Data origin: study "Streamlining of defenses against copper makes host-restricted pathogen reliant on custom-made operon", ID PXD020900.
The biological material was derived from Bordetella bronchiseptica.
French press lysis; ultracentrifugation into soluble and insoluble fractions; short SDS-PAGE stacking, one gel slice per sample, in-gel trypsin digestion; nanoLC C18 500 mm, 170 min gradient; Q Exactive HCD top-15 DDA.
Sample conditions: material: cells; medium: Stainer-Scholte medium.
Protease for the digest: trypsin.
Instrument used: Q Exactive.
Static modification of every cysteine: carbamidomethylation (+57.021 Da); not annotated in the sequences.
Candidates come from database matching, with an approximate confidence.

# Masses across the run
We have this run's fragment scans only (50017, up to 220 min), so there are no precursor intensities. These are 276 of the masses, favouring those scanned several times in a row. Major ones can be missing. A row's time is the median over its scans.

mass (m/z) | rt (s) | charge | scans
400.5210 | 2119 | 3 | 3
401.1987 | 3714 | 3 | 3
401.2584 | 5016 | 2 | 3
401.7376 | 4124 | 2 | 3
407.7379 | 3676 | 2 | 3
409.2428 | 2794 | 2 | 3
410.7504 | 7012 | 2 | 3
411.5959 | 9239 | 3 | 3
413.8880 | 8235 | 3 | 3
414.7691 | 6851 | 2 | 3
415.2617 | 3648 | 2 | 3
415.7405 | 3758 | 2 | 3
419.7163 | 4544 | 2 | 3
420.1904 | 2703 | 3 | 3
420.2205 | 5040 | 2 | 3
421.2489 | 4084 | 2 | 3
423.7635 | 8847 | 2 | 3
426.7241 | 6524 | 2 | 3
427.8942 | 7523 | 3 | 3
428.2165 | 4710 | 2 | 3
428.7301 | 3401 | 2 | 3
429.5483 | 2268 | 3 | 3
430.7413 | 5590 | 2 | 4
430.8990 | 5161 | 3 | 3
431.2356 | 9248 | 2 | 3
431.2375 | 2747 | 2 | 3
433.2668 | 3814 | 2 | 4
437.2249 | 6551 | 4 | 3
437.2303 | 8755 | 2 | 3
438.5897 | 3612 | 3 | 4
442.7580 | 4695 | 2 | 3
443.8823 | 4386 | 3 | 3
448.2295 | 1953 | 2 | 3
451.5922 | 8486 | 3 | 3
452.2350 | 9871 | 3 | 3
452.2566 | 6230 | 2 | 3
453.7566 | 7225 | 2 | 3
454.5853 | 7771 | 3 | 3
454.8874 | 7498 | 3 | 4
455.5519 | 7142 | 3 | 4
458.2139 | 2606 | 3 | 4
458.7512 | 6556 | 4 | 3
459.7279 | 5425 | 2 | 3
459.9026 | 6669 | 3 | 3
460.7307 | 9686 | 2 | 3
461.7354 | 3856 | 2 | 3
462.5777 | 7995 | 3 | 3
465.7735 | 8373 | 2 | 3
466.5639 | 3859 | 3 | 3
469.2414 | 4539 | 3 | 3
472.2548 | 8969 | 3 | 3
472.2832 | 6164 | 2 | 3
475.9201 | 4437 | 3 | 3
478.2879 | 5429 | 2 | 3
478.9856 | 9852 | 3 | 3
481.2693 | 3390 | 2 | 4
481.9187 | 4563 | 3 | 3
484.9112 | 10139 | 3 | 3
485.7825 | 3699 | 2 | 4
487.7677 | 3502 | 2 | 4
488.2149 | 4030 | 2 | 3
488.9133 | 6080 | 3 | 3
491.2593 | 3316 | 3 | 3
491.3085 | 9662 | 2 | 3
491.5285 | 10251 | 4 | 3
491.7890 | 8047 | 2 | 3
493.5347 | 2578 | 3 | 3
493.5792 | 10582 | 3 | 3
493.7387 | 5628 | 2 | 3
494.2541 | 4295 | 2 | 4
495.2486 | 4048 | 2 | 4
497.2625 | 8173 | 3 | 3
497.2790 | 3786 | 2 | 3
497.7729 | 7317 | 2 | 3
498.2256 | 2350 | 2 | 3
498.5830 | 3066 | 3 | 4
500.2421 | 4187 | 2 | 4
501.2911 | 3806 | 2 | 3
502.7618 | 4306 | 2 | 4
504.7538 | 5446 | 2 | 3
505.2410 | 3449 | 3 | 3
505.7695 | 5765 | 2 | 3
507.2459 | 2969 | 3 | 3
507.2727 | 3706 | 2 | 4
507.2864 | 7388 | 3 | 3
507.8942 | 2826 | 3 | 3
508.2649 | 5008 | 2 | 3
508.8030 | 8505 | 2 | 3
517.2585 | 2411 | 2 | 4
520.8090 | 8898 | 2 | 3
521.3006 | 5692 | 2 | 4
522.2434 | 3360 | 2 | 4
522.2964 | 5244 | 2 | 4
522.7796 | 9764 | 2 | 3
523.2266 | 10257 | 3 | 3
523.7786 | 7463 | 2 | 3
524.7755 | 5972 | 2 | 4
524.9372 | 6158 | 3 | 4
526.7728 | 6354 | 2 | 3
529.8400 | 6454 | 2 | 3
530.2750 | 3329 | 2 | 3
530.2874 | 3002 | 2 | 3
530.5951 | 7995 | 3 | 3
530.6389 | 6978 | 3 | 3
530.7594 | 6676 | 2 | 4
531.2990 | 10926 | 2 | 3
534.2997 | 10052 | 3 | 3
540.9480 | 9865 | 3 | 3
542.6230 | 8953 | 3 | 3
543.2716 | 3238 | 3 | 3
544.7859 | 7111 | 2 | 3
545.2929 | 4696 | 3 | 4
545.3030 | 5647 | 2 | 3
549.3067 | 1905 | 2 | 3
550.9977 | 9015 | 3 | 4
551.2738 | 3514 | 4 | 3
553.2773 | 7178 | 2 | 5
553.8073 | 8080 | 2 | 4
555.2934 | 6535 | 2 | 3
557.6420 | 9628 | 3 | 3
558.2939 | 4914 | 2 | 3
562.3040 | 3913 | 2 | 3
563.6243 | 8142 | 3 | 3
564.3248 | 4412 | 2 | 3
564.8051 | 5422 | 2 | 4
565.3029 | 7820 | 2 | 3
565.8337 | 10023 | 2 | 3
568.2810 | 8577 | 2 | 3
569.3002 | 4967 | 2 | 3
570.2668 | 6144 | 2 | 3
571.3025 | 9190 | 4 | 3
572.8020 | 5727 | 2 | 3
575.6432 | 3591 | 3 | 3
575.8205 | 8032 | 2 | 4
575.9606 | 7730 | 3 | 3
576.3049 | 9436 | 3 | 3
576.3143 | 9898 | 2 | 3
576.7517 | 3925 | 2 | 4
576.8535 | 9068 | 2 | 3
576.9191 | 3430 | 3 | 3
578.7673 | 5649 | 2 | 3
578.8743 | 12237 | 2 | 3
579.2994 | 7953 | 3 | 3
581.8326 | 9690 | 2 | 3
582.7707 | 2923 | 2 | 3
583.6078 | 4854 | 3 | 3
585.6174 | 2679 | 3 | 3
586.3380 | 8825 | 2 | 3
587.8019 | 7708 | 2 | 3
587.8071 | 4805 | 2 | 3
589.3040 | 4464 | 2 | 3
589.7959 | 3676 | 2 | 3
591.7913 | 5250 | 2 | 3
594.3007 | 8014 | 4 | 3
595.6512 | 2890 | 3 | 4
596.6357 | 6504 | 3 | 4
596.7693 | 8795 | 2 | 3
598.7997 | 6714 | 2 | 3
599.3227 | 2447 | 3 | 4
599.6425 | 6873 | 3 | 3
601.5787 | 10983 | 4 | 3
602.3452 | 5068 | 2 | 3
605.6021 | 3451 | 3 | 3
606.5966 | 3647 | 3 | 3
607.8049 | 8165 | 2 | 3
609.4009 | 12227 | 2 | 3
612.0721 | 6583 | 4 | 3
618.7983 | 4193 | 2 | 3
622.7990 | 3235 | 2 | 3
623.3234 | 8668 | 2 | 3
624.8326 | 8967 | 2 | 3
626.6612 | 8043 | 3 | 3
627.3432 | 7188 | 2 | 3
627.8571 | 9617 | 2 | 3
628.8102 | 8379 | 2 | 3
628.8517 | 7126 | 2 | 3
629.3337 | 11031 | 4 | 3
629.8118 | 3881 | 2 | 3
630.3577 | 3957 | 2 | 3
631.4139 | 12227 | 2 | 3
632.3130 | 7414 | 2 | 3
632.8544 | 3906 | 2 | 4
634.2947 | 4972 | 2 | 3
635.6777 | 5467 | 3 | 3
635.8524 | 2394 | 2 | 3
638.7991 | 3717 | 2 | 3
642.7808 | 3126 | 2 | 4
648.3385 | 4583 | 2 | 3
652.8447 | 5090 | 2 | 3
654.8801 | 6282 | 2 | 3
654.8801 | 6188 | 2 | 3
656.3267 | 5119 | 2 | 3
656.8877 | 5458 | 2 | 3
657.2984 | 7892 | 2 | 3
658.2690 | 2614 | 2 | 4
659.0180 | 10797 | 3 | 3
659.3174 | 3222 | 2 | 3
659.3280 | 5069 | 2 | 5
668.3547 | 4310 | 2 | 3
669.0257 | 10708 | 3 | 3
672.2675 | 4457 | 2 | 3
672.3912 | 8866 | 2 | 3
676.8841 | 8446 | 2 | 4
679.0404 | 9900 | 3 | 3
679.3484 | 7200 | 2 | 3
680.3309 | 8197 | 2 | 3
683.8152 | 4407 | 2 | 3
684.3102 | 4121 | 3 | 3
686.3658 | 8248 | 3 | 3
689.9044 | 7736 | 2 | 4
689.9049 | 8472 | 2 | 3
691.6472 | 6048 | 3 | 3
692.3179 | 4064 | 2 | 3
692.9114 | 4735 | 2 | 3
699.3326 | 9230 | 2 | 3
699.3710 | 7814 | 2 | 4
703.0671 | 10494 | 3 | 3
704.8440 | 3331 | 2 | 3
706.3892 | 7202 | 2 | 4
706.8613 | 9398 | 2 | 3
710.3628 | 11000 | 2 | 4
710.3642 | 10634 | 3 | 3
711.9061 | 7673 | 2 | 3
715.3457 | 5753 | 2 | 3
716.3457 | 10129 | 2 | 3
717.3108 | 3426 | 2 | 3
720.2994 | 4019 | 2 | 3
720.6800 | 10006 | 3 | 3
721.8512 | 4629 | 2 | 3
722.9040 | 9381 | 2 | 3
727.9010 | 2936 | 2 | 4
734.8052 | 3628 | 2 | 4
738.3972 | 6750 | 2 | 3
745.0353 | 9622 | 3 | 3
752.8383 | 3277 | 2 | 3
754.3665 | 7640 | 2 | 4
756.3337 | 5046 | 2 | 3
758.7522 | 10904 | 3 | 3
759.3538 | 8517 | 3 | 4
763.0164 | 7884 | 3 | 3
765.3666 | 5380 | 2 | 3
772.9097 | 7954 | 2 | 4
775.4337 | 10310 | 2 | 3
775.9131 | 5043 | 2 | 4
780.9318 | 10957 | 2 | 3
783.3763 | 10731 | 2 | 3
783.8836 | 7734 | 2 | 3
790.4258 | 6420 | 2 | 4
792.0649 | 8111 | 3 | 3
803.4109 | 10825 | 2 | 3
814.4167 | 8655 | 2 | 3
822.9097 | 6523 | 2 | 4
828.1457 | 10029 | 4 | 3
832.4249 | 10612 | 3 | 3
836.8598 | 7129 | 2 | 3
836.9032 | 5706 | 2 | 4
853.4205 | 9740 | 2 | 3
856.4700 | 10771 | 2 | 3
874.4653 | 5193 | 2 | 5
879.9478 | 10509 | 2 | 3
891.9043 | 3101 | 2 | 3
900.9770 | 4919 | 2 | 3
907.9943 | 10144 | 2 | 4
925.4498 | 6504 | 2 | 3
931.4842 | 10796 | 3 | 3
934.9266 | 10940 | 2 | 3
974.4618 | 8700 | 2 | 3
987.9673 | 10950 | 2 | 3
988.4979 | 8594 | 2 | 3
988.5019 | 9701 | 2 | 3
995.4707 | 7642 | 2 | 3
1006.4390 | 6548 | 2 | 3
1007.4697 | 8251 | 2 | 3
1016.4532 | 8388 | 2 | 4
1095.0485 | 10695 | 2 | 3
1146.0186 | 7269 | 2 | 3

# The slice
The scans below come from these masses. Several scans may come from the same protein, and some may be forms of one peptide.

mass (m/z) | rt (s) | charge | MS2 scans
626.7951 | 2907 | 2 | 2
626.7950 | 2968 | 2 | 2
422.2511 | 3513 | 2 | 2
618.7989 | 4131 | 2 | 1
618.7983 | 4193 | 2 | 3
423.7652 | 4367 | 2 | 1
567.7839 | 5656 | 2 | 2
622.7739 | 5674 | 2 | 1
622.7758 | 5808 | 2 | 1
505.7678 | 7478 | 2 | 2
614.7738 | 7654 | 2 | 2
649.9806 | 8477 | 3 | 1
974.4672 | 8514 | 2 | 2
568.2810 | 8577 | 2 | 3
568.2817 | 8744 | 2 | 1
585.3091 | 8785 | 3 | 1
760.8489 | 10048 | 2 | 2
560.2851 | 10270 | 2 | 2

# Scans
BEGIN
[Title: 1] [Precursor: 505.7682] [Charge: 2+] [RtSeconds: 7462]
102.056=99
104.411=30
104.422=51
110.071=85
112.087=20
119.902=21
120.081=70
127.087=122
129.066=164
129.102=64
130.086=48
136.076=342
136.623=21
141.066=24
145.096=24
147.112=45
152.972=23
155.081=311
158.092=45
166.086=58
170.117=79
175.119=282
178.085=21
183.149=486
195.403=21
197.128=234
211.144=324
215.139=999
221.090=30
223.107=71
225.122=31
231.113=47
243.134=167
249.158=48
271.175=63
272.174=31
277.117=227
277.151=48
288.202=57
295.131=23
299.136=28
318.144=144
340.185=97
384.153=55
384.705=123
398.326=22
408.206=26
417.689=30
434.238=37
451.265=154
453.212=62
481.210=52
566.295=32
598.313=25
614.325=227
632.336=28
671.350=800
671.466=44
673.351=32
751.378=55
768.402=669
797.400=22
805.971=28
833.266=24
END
Possible sequences:
#1 EIPGYYLR | 99%
Protein: Leucine--tRNA ligase (leuS, Q7WH33)
Interpreted peaks: 175.12 -> y1, 288.20 -> y2, 451.27 -> y3, 614.33 -> y4, 671.35 -> y5, 768.40 -> y6, 384.71 -> y6 2+, 243.13 -> b2, 340.19 -> b3, 158.09 -> y1-NH3, 271.18 -> y2-NH3, 434.24 -> y3-NH3, 751.38 -> y6-NH3, 225.12 -> b2-H2O, 102.06 -> a1, 215.14 -> a2, 127.09 -> internal PG-CO, 155.08 -> internal PG, 183.15 -> internal IP-CO, 211.14 -> internal IP, 221.09 -> internal GY, 318.14 -> internal PGY, 384.15 -> internal GYY, 481.21 -> internal PGYY, 112.09 -> immonium R-NH3, 136.08 -> immonium Y

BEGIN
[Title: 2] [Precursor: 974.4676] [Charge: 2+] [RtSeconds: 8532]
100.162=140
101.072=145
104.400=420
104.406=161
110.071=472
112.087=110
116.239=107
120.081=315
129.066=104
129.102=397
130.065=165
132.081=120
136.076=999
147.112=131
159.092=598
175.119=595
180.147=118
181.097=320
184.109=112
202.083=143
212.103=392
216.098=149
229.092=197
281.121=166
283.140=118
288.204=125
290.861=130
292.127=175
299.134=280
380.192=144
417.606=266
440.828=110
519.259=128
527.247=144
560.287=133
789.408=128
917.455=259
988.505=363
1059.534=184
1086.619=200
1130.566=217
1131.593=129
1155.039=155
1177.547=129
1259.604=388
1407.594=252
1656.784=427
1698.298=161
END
Possible sequences:
#1 YQPNSVEAAAQQTWQAR | 99%
Protein: Leucine--tRNA ligase (leuS, Q7WH33)
Interpreted peaks: 175.12 -> y1, 560.29 -> y4, 789.41 -> y6, 917.46 -> y7, 988.51 -> y8, 1059.53 -> y9, 1130.57 -> y10, 1259.60 -> y11, 1656.78 -> y15, 292.13 -> b2, 281.12 -> internal PNS-H2O, 299.13 -> internal PNS, 527.25 -> internal PNSVE, 101.07 -> immonium Q, 112.09 -> immonium R-NH3, 136.08 -> immonium Y, 159.09 -> immonium W

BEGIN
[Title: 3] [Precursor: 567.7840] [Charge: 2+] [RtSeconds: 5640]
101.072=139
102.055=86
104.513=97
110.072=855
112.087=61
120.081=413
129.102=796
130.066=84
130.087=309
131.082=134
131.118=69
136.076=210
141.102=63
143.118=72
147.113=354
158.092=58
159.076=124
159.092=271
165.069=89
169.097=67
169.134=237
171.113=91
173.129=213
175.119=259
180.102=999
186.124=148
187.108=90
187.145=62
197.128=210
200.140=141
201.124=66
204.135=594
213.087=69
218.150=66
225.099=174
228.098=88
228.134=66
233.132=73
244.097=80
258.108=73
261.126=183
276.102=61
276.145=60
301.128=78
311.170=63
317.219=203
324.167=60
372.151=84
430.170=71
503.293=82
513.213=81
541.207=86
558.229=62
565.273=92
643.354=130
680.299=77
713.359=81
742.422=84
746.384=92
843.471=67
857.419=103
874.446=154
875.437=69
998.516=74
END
Possible sequences:
#1 LM[+15.9949]QENWIGK | 99%
Protein: Leucine--tRNA ligase (leuS, Q7WH33)
Interpreted peaks: 147.11 -> y1, 204.14 -> y2, 317.22 -> y3, 746.38 -> y6, 874.45 -> y7, 261.13 -> b2, 129.10 -> y1-H2O, 130.09 -> y1-NH3, 186.12 -> y2-H2O, 187.11 -> y2-NH3, 857.42 -> y7-NH3, 197.13 -> b2-CH4SO, 233.13 -> a2, 372.15 -> internal QEN, 430.17 -> internal ENW, 558.23 -> internal QENW, 101.07 -> immonium Q, 102.06 -> immonium E, 159.09 -> immonium W

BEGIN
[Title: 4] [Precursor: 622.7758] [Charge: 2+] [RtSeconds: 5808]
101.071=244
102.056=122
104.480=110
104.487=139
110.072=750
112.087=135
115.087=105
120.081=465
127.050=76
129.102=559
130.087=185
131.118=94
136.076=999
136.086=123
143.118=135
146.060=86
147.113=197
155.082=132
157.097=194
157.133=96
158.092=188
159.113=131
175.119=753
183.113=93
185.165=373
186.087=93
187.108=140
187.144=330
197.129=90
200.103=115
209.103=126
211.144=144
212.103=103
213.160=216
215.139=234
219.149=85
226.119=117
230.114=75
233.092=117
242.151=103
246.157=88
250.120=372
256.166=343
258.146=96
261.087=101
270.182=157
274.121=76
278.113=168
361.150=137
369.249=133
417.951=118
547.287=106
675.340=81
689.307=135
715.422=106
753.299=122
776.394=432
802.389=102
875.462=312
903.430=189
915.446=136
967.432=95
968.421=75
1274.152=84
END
Possible sequences:
#1 NYTINDM[+15.9949]MAR | 65%
#2 NYTINDMM[+15.9949]AR | 25%
The fragments leave the site open.
Protein: Leucine--tRNA ligase (leuS, Q7WH33)
Interpreted peaks under the best match: 175.12 -> y1, 246.16 -> y2, 753.30 -> y6, 967.43 -> y8, 278.11 -> b2, 158.09 -> y1-NH3, 689.31 -> y6-CH4SO, 802.39 -> y7-CH4SO, 903.43 -> y8-CH4SO, 261.09 -> b2-NH3, 361.15 -> b3-H2O, 250.12 -> a2, 112.09 -> immonium R-NH3, 136.08 -> immonium Y
Probable co-eluting peptide: VGVLVTQTAAER, charge 2, m/z 622.36; its peaks: 157.10 -> b2, 256.17 -> b3, 369.25 -> b4, 675.34 -> y6, 776.39 -> y7, 875.46 -> y8

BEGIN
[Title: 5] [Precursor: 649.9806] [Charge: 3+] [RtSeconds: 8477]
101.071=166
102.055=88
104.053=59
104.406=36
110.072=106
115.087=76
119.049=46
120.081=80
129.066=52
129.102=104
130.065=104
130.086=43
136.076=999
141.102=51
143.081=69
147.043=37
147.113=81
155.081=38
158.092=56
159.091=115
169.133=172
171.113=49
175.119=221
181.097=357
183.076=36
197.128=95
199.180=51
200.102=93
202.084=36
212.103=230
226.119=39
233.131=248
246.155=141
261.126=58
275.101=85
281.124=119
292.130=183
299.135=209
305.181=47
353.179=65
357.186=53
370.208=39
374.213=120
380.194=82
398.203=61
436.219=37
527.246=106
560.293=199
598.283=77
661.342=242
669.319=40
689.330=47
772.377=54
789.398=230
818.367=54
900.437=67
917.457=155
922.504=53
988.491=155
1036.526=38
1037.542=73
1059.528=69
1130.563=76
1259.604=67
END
Same neutral mass as scan 2, in a different charge state. Recurring here: scan 2's y1, y4, y6, y7, y8, y9, y10 and y11.
Possible sequences:
#1 YQPNSVEAAAQQTWQAR | 99%
Protein: Leucine--tRNA ligase (leuS, Q7WH33)
Interpreted peaks: 175.12 -> y1, 246.16 -> y2, 374.21 -> y3, 560.29 -> y4, 661.34 -> y5, 789.40 -> y6, 917.46 -> y7, 988.49 -> y8, 1059.53 -> y9, 1130.56 -> y10, 1259.60 -> y11, 292.13 -> b2, 689.33 -> b6, 818.37 -> b7, 158.09 -> y1-NH3, 357.19 -> y3-NH3, 772.38 -> y6-NH3, 900.44 -> y7-NH3, 275.10 -> b2-NH3, 115.09 -> internal AA-CO, 143.08 -> internal AA, 200.10 -> internal AQ, 212.10 -> internal PN, 226.12 -> internal QP, 281.12 -> internal PNS-H2O, 299.14 -> internal PNS, 398.20 -> internal PNSV, 527.25 -> internal PNSVE, 598.28 -> internal PNSVEA, 101.07 -> immonium Q, 102.06 -> immonium E, 136.08 -> immonium Y, 159.09 -> immonium W

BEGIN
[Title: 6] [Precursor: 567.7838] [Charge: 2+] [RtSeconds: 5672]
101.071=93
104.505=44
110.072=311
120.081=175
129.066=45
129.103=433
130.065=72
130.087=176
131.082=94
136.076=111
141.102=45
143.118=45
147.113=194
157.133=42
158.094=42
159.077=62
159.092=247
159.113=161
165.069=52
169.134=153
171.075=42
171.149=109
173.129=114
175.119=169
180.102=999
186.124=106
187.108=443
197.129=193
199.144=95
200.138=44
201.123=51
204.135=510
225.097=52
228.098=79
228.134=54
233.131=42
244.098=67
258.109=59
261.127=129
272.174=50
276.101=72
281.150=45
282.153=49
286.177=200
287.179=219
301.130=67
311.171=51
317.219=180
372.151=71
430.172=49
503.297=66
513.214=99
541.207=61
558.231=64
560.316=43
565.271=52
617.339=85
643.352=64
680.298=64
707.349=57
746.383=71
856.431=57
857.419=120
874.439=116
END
Same precursor as scan 3. Recurring here: scan 3's b2, y1, y2, y3, y6 and y7.
Possible sequences:
#1 LM[+15.9949]QENWIGK | 99%
Protein: Leucine--tRNA ligase (leuS, Q7WH33)
Interpreted peaks: 147.11 -> y1, 204.14 -> y2, 317.22 -> y3, 503.30 -> y4, 617.34 -> y5, 746.38 -> y6, 874.44 -> y7, 261.13 -> b2, 129.10 -> y1-H2O, 130.09 -> y1-NH3, 186.12 -> y2-H2O, 187.11 -> y2-NH3, 856.43 -> y7-H2O, 857.42 -> y7-NH3, 197.13 -> b2-CH4SO, 233.13 -> a2, 372.15 -> internal QEN, 430.17 -> internal ENW, 558.23 -> internal QENW, 101.07 -> immonium Q, 159.09 -> immonium W

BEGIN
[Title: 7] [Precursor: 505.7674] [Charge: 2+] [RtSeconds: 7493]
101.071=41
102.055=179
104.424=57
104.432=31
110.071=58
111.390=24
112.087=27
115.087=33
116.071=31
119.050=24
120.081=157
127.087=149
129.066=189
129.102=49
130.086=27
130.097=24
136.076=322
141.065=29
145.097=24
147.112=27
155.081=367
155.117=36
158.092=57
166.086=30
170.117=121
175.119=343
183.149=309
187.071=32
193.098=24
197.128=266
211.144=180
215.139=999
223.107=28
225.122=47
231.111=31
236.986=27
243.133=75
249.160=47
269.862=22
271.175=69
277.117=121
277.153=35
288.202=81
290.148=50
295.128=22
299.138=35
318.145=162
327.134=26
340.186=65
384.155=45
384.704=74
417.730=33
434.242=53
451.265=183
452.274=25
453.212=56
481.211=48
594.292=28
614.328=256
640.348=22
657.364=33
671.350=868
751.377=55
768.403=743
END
Same precursor as scan 1. The peaks in common include that scan's b3, y1, y2, y3, y4, y5, y6 and y6 2+.
Possible sequences:
#1 EIPGYYLR | 99%
Protein: Leucine--tRNA ligase (leuS, Q7WH33)
Interpreted peaks: 175.12 -> y1, 288.20 -> y2, 451.27 -> y3, 614.33 -> y4, 671.35 -> y5, 768.40 -> y6, 384.70 -> y6 2+, 243.13 -> b2, 340.19 -> b3, 158.09 -> y1-NH3, 271.18 -> y2-NH3, 434.24 -> y3-NH3, 751.38 -> y6-NH3, 225.12 -> b2-H2O, 102.06 -> a1, 215.14 -> a2, 127.09 -> internal PG-CO, 155.08 -> internal PG, 183.15 -> internal IP-CO, 211.14 -> internal IP, 249.16 -> internal YL-CO, 277.15 -> internal YL, 299.14 -> internal YY-CO, 318.15 -> internal PGY, 327.13 -> internal YY, 384.16 -> internal GYY, 481.21 -> internal PGYY, 594.29 -> internal PGYYL, 112.09 -> immonium R-NH3, 136.08 -> immonium Y

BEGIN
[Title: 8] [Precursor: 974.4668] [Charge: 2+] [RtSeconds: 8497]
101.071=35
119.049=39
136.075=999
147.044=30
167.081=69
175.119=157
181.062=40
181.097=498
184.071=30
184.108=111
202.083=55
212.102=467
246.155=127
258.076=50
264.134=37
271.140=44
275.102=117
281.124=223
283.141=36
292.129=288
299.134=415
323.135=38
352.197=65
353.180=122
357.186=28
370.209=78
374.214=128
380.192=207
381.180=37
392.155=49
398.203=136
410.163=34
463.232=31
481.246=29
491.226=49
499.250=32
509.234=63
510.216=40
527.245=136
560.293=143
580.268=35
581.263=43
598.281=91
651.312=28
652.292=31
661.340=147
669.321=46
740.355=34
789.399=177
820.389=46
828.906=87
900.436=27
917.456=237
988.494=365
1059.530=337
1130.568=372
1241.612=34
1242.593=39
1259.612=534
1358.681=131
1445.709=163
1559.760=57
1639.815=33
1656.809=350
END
Same neutral mass as scan 5, at another charge and at about the same time. Shared peaks include scan 5's y4, y5, y6, y7, y8, y9, y10 and y11.
Possible sequences:
#1 YQPNSVEAAAQQTWQAR | 99%
Protein: Leucine--tRNA ligase (leuS, Q7WH33)
Interpreted peaks: 175.12 -> y1, 246.16 -> y2, 374.21 -> y3, 560.29 -> y4, 661.34 -> y5, 789.40 -> y6, 917.46 -> y7, 988.49 -> y8, 1059.53 -> y9, 1130.57 -> y10, 1259.61 -> y11, 1358.68 -> y12, 1445.71 -> y13, 1559.76 -> y14, 1656.81 -> y15, 828.91 -> y15 2+, 292.13 -> b2, 357.19 -> y3-NH3, 900.44 -> y7-NH3, 1242.59 -> y11-NH3, 820.39 -> y15-NH3 2+, 275.10 -> b2-NH3, 264.13 -> a2, 184.07 -> internal NS-H2O, 184.11 -> internal PN-CO, 202.08 -> internal NS, 212.10 -> internal PN, 271.14 -> internal AAQ, 281.12 -> internal PNS-H2O, 299.13 -> internal PNS, 398.20 -> internal PNSV, 527.25 -> internal PNSVE, 598.28 -> internal PNSVEA, 101.07 -> immonium Q, 136.08 -> immonium Y

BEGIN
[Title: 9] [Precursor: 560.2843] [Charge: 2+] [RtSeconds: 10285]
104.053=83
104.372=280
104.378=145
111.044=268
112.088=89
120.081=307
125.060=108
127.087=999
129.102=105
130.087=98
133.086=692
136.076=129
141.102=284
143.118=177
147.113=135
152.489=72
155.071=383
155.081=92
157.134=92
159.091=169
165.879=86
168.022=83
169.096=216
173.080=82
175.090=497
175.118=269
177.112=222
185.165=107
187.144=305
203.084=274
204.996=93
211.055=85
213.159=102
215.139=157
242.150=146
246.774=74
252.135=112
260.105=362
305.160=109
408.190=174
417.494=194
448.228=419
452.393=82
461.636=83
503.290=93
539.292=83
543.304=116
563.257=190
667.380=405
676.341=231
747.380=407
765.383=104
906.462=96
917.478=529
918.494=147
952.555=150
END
Possible sequences:
#1 AMGLAIDWSR | 99%
Protein: Leucine--tRNA ligase (leuS, Q7WH33)
Interpreted peaks: 175.12 -> y1, 448.23 -> y3, 563.26 -> y4, 676.34 -> y5, 747.38 -> y6, 917.48 -> y8, 203.08 -> b2, 260.11 -> b3, 539.29 -> b6-H2O, 175.09 -> a2, 242.15 -> internal GLA, 104.05 -> immonium M, 112.09 -> immonium R-NH3, 159.09 -> immonium W

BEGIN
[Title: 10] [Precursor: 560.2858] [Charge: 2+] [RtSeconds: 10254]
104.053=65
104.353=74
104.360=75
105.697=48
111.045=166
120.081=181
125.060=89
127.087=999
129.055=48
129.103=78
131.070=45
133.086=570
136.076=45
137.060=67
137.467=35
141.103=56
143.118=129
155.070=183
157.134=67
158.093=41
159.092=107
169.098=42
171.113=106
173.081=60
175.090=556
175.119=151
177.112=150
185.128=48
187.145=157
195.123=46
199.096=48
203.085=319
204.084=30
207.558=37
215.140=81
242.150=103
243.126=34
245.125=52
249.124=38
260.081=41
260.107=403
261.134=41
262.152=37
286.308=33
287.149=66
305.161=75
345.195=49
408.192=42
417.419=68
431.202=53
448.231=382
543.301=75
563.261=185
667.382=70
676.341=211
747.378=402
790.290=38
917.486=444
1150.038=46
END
The same precursor as scan 9. Recurring here: scan 9's b2, b3, y1, y3, y4, y5, y6 and y8.
Possible sequences:
#1 AMGLAIDWSR | 99%
Protein: Leucine--tRNA ligase (leuS, Q7WH33)
Interpreted peaks: 175.12 -> y1, 262.15 -> y2, 448.23 -> y3, 563.26 -> y4, 676.34 -> y5, 747.38 -> y6, 917.49 -> y8, 203.09 -> b2, 260.11 -> b3, 158.09 -> y1-NH3, 245.13 -> y2-NH3, 431.20 -> y3-NH3, 175.09 -> a2, 143.12 -> internal GL-CO, 157.13 -> internal LA-CO, 171.11 -> internal GL, 185.13 -> internal LA, 242.15 -> internal GLA, 104.05 -> immonium M, 159.09 -> immonium W

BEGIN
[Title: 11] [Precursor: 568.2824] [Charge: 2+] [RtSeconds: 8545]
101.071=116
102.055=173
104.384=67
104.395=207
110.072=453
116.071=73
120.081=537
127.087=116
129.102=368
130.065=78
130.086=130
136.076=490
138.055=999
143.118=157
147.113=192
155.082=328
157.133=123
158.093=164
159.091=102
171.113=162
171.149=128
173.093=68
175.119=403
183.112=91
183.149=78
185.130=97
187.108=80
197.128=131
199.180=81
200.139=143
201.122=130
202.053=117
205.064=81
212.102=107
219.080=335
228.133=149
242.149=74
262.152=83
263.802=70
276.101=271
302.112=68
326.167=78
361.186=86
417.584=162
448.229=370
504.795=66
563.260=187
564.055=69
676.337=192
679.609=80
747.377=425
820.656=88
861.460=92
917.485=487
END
Against scan 10, this peptide measures about 15.99 Da heavier. Recurring here: that scan's y1, y2, y3, y4, y5, y6 and y8. Shifted by that mass: that scan's b2 to 219.08, b3 to 276.10.
Possible sequences:
#1 AM[+15.9949]GLAIDWSR | 99%
Protein: Leucine--tRNA ligase (leuS, Q7WH33)
Interpreted peaks: 175.12 -> y1, 262.15 -> y2, 448.23 -> y3, 563.26 -> y4, 676.34 -> y5, 747.38 -> y6, 917.49 -> y8, 219.08 -> b2, 276.10 -> b3, 158.09 -> y1-NH3, 155.08 -> b2-CH4SO, 212.10 -> b3-CH4SO, 242.15 -> internal GLA, 159.09 -> immonium W

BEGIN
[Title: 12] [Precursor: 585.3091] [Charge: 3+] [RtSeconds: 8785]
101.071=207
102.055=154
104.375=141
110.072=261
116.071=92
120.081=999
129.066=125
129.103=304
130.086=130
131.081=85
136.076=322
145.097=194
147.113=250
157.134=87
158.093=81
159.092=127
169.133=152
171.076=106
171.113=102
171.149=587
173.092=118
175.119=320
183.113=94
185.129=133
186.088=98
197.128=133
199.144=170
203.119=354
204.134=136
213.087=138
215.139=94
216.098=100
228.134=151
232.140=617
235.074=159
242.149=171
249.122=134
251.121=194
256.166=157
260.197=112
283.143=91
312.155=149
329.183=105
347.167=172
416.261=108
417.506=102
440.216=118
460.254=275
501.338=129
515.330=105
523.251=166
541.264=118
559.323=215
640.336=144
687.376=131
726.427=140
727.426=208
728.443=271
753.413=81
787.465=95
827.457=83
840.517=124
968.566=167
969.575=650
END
Possible sequences:
#1 PVDQTVLANEQVIDGR | 99%
Protein: Leucine--tRNA ligase (leuS, Q7WH33)
Interpreted peaks: 175.12 -> y1, 232.14 -> y2, 347.17 -> y3, 460.25 -> y4, 559.32 -> y5, 687.38 -> y6, 197.13 -> b2, 312.16 -> b3, 440.22 -> b4, 541.26 -> b5, 640.34 -> b6, 753.41 -> b7, 158.09 -> y1-NH3, 523.25 -> b5-H2O, 169.13 -> a2, 329.18 -> internal QTV, 101.07 -> immonium Q, 102.06 -> immonium E

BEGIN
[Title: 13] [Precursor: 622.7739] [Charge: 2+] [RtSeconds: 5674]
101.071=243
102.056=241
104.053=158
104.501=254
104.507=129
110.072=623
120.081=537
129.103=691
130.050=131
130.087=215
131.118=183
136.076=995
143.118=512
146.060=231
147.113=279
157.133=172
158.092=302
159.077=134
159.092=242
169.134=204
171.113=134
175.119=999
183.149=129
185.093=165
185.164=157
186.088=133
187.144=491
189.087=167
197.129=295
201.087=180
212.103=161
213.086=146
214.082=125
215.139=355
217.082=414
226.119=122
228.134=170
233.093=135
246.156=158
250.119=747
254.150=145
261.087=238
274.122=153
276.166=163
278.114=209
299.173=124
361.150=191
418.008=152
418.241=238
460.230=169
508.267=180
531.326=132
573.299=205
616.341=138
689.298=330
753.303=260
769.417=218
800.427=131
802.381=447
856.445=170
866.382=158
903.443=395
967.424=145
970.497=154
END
Possible sequences:
#1 NYTINDM[+15.9949]MAR | 70%
#2 NYTINDMM[+15.9949]AR | 25%
The fragments leave the site open.
Protein: Leucine--tRNA ligase (leuS, Q7WH33)
Interpreted peaks under the best match: 175.12 -> y1, 246.16 -> y2, 753.30 -> y6, 866.38 -> y7, 278.11 -> b2, 158.09 -> y1-NH3, 261.09 -> b2-NH3, 361.15 -> b3-H2O, 250.12 -> a2, 104.05 -> immonium M, 136.08 -> immonium Y

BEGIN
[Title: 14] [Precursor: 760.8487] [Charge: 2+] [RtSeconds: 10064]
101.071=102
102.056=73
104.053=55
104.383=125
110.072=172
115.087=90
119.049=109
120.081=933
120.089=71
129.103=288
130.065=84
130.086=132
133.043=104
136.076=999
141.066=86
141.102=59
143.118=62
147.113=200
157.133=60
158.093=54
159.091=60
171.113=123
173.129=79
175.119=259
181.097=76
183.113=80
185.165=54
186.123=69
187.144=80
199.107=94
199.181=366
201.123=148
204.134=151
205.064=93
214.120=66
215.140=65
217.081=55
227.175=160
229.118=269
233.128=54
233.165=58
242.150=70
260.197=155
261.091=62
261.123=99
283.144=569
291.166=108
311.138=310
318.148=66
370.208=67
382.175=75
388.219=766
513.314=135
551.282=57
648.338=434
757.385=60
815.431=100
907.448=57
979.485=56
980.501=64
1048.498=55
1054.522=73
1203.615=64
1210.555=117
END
Possible sequences:
#1 FYACSMLPYPSGK | 99%
Protein: Leucine--tRNA ligase (leuS, Q7WH33)
Interpreted peaks: 147.11 -> y1, 204.13 -> y2, 291.17 -> y3, 388.22 -> y4, 551.28 -> y5, 648.34 -> y6, 979.49 -> y9, 1210.56 -> y11, 311.14 -> b2, 382.18 -> b3, 129.10 -> y1-H2O, 130.09 -> y1-NH3, 186.12 -> y2-H2O, 370.21 -> y4-H2O, 283.14 -> a2, 233.13 -> internal PY-CO, 261.12 -> internal PY, 104.05 -> immonium M, 120.08 -> immonium F, 133.04 -> immonium C(cam), 136.08 -> immonium Y

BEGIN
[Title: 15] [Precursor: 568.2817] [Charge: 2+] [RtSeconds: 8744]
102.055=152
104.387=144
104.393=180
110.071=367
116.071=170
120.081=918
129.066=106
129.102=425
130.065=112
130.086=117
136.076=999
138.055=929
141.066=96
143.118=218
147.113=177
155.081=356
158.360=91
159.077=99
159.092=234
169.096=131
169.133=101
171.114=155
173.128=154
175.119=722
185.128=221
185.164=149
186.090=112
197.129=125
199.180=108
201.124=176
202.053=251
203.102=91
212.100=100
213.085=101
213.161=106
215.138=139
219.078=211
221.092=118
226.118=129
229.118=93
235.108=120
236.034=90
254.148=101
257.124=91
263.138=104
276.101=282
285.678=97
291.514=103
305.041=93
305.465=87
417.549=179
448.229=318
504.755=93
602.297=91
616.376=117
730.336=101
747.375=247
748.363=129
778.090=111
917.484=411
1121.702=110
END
The same precursor as scan 11, but 3 min later. The peaks in common include that scan's b2, b3, y1, y3, y6 and y8.
Possible sequences:
#1 AM[+15.9949]GLAIDWSR | 99%
Protein: Leucine--tRNA ligase (leuS, Q7WH33)
Interpreted peaks: 175.12 -> y1, 448.23 -> y3, 747.38 -> y6, 917.48 -> y8, 219.08 -> b2, 276.10 -> b3, 155.08 -> b2-CH4SO, 159.09 -> immonium W

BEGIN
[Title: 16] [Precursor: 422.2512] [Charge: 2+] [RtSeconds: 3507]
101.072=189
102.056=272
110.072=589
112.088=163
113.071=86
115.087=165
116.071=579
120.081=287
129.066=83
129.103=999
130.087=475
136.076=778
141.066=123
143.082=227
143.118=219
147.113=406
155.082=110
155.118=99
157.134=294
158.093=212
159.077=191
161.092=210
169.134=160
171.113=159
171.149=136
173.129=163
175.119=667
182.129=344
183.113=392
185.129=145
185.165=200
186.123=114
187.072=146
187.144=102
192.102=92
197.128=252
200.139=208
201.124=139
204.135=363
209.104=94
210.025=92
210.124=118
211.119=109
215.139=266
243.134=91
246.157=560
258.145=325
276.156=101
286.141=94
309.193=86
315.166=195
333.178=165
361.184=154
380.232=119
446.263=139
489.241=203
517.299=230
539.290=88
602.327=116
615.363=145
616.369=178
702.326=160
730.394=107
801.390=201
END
Possible sequences:
#1 QVVALEGK | 99%
Protein: Leucine--tRNA ligase (leuS, Q7WH33)
Interpreted peaks: 147.11 -> y1, 204.14 -> y2, 333.18 -> y3, 446.26 -> y4, 517.30 -> y5, 616.37 -> y6, 129.10 -> y1-H2O, 130.09 -> y1-NH3, 186.12 -> y2-H2O, 315.17 -> y3-H2O, 210.12 -> b2-H2O, 309.19 -> b3-H2O, 380.23 -> b4-H2O, 101.07 -> a1, 200.14 -> a2, 102.06 -> immonium E

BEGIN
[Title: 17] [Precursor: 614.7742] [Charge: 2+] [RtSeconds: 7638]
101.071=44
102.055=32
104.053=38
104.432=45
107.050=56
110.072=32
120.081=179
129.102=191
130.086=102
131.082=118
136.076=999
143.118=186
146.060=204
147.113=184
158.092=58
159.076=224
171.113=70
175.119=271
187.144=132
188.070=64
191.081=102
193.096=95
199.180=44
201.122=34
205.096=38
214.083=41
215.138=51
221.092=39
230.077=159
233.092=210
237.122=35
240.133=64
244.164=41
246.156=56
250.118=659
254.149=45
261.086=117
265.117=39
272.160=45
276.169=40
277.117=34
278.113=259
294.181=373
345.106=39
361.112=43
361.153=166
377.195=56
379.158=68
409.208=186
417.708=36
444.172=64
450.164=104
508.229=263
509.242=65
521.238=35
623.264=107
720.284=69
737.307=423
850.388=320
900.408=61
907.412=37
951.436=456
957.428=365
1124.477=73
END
Possible sequences:
#1 NYTINDMMAR | 99%
Protein: Leucine--tRNA ligase (leuS, Q7WH33)
Interpreted peaks: 175.12 -> y1, 246.16 -> y2, 377.20 -> y3, 623.26 -> y5, 737.31 -> y6, 850.39 -> y7, 951.44 -> y8, 278.11 -> b2, 379.16 -> b3, 158.09 -> y1-NH3, 720.28 -> y6-NH3, 261.09 -> b2-NH3, 361.15 -> b3-H2O, 250.12 -> a2, 187.14 -> internal TI-CO, 215.14 -> internal TI, 230.08 -> internal ND, 237.12 -> internal YT-CO, 265.12 -> internal YT, 104.05 -> immonium M, 136.08 -> immonium Y

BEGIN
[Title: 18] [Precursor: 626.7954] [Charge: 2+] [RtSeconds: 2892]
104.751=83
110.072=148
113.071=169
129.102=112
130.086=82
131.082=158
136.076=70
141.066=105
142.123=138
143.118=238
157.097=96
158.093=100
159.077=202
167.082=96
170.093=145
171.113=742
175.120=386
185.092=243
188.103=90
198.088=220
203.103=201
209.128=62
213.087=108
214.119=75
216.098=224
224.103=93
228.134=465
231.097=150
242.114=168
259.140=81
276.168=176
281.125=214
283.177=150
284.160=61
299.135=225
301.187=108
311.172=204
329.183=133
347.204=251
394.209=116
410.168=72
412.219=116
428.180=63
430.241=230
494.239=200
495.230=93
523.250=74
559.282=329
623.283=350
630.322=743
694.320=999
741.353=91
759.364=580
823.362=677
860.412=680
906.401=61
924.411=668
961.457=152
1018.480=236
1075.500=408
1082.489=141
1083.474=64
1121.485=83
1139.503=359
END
Possible sequences:
#1 LGGTTEAEM[+15.9949]ATR | 99%
Protein: Leucine--tRNA ligase (leuS, Q7WH33)
Interpreted peaks: 175.12 -> y1, 276.17 -> y2, 347.20 -> y3, 494.24 -> y4, 623.28 -> y5, 694.32 -> y6, 823.36 -> y7, 924.41 -> y8, 1082.49 -> y10, 1139.50 -> y11, 171.11 -> b2, 228.13 -> b3, 329.18 -> b4, 906.40 -> b9, 158.09 -> y1-NH3, 259.14 -> y2-NH3, 430.24 -> y4-CH4SO, 559.28 -> y5-CH4SO, 630.32 -> y6-CH4SO, 759.36 -> y7-CH4SO, 860.41 -> y8-CH4SO, 961.46 -> y9-CH4SO, 1018.48 -> y10-CH4SO, 1075.50 -> y11-CH4SO, 1121.49 -> y11-H2O, 311.17 -> b4-H2O, 412.22 -> b5-H2O, 741.35 -> b8-H2O, 143.12 -> a2, 301.19 -> a4, 131.08 -> internal GT-CO, 141.07 -> internal GT-H2O, 159.08 -> internal GT, 185.09 -> internal TT-H2O, 198.09 -> internal GGT-H2O, 203.10 -> internal TT, 213.09 -> internal TE-H2O, 216.10 -> internal GGT, 231.10 -> internal TE

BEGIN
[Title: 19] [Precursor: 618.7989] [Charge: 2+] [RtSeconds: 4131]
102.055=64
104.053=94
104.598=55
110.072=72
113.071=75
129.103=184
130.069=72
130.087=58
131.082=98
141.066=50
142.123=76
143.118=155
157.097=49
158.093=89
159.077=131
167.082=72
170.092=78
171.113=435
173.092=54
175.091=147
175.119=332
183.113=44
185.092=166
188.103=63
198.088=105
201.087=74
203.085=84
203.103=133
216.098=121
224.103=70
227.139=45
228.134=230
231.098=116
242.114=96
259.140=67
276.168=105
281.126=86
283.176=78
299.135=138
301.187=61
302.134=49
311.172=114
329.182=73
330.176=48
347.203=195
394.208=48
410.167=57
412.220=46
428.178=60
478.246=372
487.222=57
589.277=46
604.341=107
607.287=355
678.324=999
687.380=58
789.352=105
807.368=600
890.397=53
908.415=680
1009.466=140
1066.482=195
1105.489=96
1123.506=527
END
Compared with scan 18, this peptide measures about 15.99 Da lighter. Recurring here: scan 18's b2, b3, b4, y1, y2 and y3. Moved by the same mass: that scan's b9 to 890.40, y4 to 478.25, y5 to 607.29, y6 to 678.32, y7 to 807.37.
Possible sequences:
#1 LGGTTEAEMATR | 99%
Protein: Leucine--tRNA ligase (leuS, Q7WH33)
Interpreted peaks: 175.12 -> y1, 276.17 -> y2, 347.20 -> y3, 478.25 -> y4, 607.29 -> y5, 678.32 -> y6, 807.37 -> y7, 908.42 -> y8, 1009.47 -> y9, 1066.48 -> y10, 1123.51 -> y11, 171.11 -> b2, 228.13 -> b3, 329.18 -> b4, 890.40 -> b9, 158.09 -> y1-NH3, 259.14 -> y2-NH3, 330.18 -> y3-NH3, 589.28 -> y5-H2O, 789.35 -> y7-H2O, 1105.49 -> y11-H2O, 311.17 -> b4-H2O, 412.22 -> b5-H2O, 143.12 -> a2, 301.19 -> a4, 131.08 -> internal GT-CO, 141.07 -> internal GT-H2O, 159.08 -> internal GT, 173.09 -> internal AT, 175.09 -> internal MA-CO, 185.09 -> internal TT-H2O, 198.09 -> internal GGT-H2O, 201.09 -> internal EA, 203.09 -> internal MA, 203.10 -> internal TT, 216.10 -> internal GGT, 231.10 -> internal TE, 302.13 -> internal TEA, 102.06 -> immonium E, 104.05 -> immonium M

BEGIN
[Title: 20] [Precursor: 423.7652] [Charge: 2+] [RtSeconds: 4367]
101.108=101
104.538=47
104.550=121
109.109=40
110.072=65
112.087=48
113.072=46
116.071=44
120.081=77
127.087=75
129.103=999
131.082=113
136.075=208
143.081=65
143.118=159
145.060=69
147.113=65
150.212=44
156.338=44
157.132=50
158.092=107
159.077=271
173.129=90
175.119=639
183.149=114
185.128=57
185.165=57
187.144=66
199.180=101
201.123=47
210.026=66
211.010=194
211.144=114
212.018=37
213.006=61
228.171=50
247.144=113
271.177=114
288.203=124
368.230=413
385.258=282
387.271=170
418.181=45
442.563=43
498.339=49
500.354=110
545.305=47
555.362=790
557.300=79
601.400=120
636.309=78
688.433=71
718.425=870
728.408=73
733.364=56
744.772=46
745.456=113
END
Possible sequences:
#1 KYGLPIR | 99%
Protein: Leucine--tRNA ligase (leuS, Q7WH33)
Interpreted peaks: 175.12 -> y1, 288.20 -> y2, 385.26 -> y3, 498.34 -> y4, 555.36 -> y5, 718.43 -> y6, 158.09 -> y1-NH3, 271.18 -> y2-NH3, 368.23 -> y3-NH3, 101.11 -> a1, 183.15 -> internal LP-CO, 211.14 -> internal LP, 112.09 -> immonium R-NH3, 136.08 -> immonium Y
Probable co-eluting peptide: TGSTLVLR, charge 2, m/z 423.76; its peaks: 159.08 -> b2, 387.27 -> y3, 500.35 -> y4, 601.40 -> y5, 688.43 -> y6, 745.46 -> y7

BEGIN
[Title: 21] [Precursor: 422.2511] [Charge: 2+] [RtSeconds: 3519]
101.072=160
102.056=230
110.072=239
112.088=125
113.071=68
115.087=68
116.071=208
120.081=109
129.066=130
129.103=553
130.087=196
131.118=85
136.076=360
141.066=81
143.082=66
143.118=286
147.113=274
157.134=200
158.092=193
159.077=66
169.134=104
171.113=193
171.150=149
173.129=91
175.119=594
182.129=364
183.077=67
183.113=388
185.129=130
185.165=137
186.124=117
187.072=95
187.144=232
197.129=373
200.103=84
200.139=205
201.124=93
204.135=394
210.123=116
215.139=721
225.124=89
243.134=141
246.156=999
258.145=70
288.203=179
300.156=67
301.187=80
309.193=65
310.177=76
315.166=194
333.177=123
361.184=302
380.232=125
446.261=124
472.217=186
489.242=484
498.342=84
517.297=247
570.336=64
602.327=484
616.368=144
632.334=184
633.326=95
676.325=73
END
The same precursor as scan 16 and at about the same time. The peaks in common include scan 16's y1, y2, y3, y4, y5 and y6.
Possible sequences:
#1 QVVALEGK | 99%
Protein: Leucine--tRNA ligase (leuS, Q7WH33)
Interpreted peaks: 147.11 -> y1, 204.14 -> y2, 333.18 -> y3, 446.26 -> y4, 517.30 -> y5, 616.37 -> y6, 129.10 -> y1-H2O, 130.09 -> y1-NH3, 186.12 -> y2-H2O, 315.17 -> y3-H2O, 210.12 -> b2-H2O, 309.19 -> b3-H2O, 310.18 -> b3-NH3, 380.23 -> b4-H2O, 101.07 -> a1, 200.14 -> a2, 102.06 -> immonium E

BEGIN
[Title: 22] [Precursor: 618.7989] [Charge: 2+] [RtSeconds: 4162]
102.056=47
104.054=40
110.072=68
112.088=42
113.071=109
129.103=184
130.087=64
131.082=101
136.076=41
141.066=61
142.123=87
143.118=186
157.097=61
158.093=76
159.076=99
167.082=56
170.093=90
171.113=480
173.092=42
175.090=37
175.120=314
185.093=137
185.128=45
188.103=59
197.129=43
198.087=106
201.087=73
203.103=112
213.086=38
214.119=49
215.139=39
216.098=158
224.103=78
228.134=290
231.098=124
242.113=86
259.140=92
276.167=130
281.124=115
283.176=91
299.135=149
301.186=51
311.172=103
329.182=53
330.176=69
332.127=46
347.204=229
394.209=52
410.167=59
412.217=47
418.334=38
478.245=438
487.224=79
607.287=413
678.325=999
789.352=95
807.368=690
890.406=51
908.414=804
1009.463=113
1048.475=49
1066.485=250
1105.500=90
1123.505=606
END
Same precursor as scan 19. Shared peaks include that scan's y4, y5, y6, y7, y8, y9, y10 and y11.
Possible sequences:
#1 LGGTTEAEMATR | 99%
Protein: Leucine--tRNA ligase (leuS, Q7WH33)
Interpreted peaks: 175.12 -> y1, 276.17 -> y2, 347.20 -> y3, 478.25 -> y4, 607.29 -> y5, 678.33 -> y6, 807.37 -> y7, 908.41 -> y8, 1009.46 -> y9, 1066.49 -> y10, 1123.51 -> y11, 171.11 -> b2, 228.13 -> b3, 329.18 -> b4, 158.09 -> y1-NH3, 259.14 -> y2-NH3, 330.18 -> y3-NH3, 789.35 -> y7-H2O, 1048.48 -> y10-H2O, 1105.50 -> y11-H2O, 311.17 -> b4-H2O, 412.22 -> b5-H2O, 143.12 -> a2, 301.19 -> a4, 131.08 -> internal GT-CO, 141.07 -> internal GT-H2O, 159.08 -> internal GT, 173.09 -> internal AT, 185.09 -> internal TT-H2O, 198.09 -> internal GGT-H2O, 201.09 -> internal EA, 203.10 -> internal TT, 213.09 -> internal TE-H2O, 216.10 -> internal GGT, 231.10 -> internal TE, 332.13 -> internal AEM, 102.06 -> immonium E, 104.05 -> immonium M, 112.09 -> immonium R-NH3

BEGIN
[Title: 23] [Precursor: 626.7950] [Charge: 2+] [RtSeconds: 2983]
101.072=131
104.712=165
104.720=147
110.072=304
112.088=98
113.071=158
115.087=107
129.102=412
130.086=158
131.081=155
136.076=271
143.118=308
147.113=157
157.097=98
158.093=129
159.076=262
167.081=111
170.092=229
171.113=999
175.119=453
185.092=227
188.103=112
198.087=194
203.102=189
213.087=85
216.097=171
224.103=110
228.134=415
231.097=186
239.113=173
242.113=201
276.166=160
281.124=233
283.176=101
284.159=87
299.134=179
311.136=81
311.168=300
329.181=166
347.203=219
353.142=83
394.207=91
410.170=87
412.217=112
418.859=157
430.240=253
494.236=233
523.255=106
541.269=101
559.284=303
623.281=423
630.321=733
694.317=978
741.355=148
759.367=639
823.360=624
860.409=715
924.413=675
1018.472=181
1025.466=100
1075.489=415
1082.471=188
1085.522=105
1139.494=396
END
Same precursor as scan 18, but 2 min later. Shared peaks include that scan's y3, y4, y5, y6, y7, y8, y10 and y11.
Possible sequences:
#1 LGGTTEAEM[+15.9949]ATR | 99%
Protein: Leucine--tRNA ligase (leuS, Q7WH33)
Interpreted peaks: 175.12 -> y1, 276.17 -> y2, 347.20 -> y3, 494.24 -> y4, 623.28 -> y5, 694.32 -> y6, 823.36 -> y7, 924.41 -> y8, 1025.47 -> y9, 1082.47 -> y10, 1139.49 -> y11, 171.11 -> b2, 228.13 -> b3, 329.18 -> b4, 158.09 -> y1-NH3, 430.24 -> y4-CH4SO, 559.28 -> y5-CH4SO, 630.32 -> y6-CH4SO, 759.37 -> y7-CH4SO, 860.41 -> y8-CH4SO, 1018.47 -> y10-CH4SO, 311.17 -> b4-H2O, 412.22 -> b5-H2O, 541.27 -> b6-H2O, 143.12 -> a2, 131.08 -> internal GT-CO, 159.08 -> internal GT, 185.09 -> internal TT-H2O, 198.09 -> internal GGT-H2O, 203.10 -> internal TT, 213.09 -> internal TE-H2O, 216.10 -> internal GGT, 231.10 -> internal TE, 112.09 -> immonium R-NH3

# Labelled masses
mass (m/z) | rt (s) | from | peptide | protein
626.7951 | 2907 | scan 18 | LGGTTEAEM[+15.9949]ATR | leuS
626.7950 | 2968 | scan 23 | LGGTTEAEM[+15.9949]ATR | leuS
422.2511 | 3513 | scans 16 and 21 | QVVALEGK | leuS
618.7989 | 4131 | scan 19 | LGGTTEAEMATR | leuS
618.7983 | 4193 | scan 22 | LGGTTEAEMATR | leuS
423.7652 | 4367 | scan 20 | KYGLPIR | leuS
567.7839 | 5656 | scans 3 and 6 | LM[+15.9949]QENWIGK | leuS
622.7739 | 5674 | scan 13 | NYTINDM[+15.9949]MAR (site uncertain) | leuS
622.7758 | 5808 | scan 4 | NYTINDM[+15.9949]MAR (site uncertain) | leuS
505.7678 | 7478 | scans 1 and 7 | EIPGYYLR | leuS
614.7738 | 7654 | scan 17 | NYTINDMMAR | leuS
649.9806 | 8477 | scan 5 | YQPNSVEAAAQQTWQAR | leuS
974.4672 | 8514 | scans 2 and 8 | YQPNSVEAAAQQTWQAR | leuS
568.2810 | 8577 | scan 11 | AM[+15.9949]GLAIDWSR | leuS
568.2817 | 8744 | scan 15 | AM[+15.9949]GLAIDWSR | leuS
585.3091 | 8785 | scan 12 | PVDQTVLANEQVIDGR | leuS
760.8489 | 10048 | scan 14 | FYACSMLPYPSGK | leuS
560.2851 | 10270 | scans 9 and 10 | AMGLAIDWSR | leuS

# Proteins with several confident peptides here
- Scans 1, 2, 3, 4, 5, 6, 7, 8, 9, 10, 11, 12, 13, 14, 15, 16, 17, 18, 19, 20, 21, 22 and 23: 10 peptides of Leucine--tRNA ligase (leuS, Q7WH33). These scans cover residues 5-21, 41-53, 61-70, 120-129, 166-181, 193-200, 225-233, 302-313 and 366-380 of its 885 residues.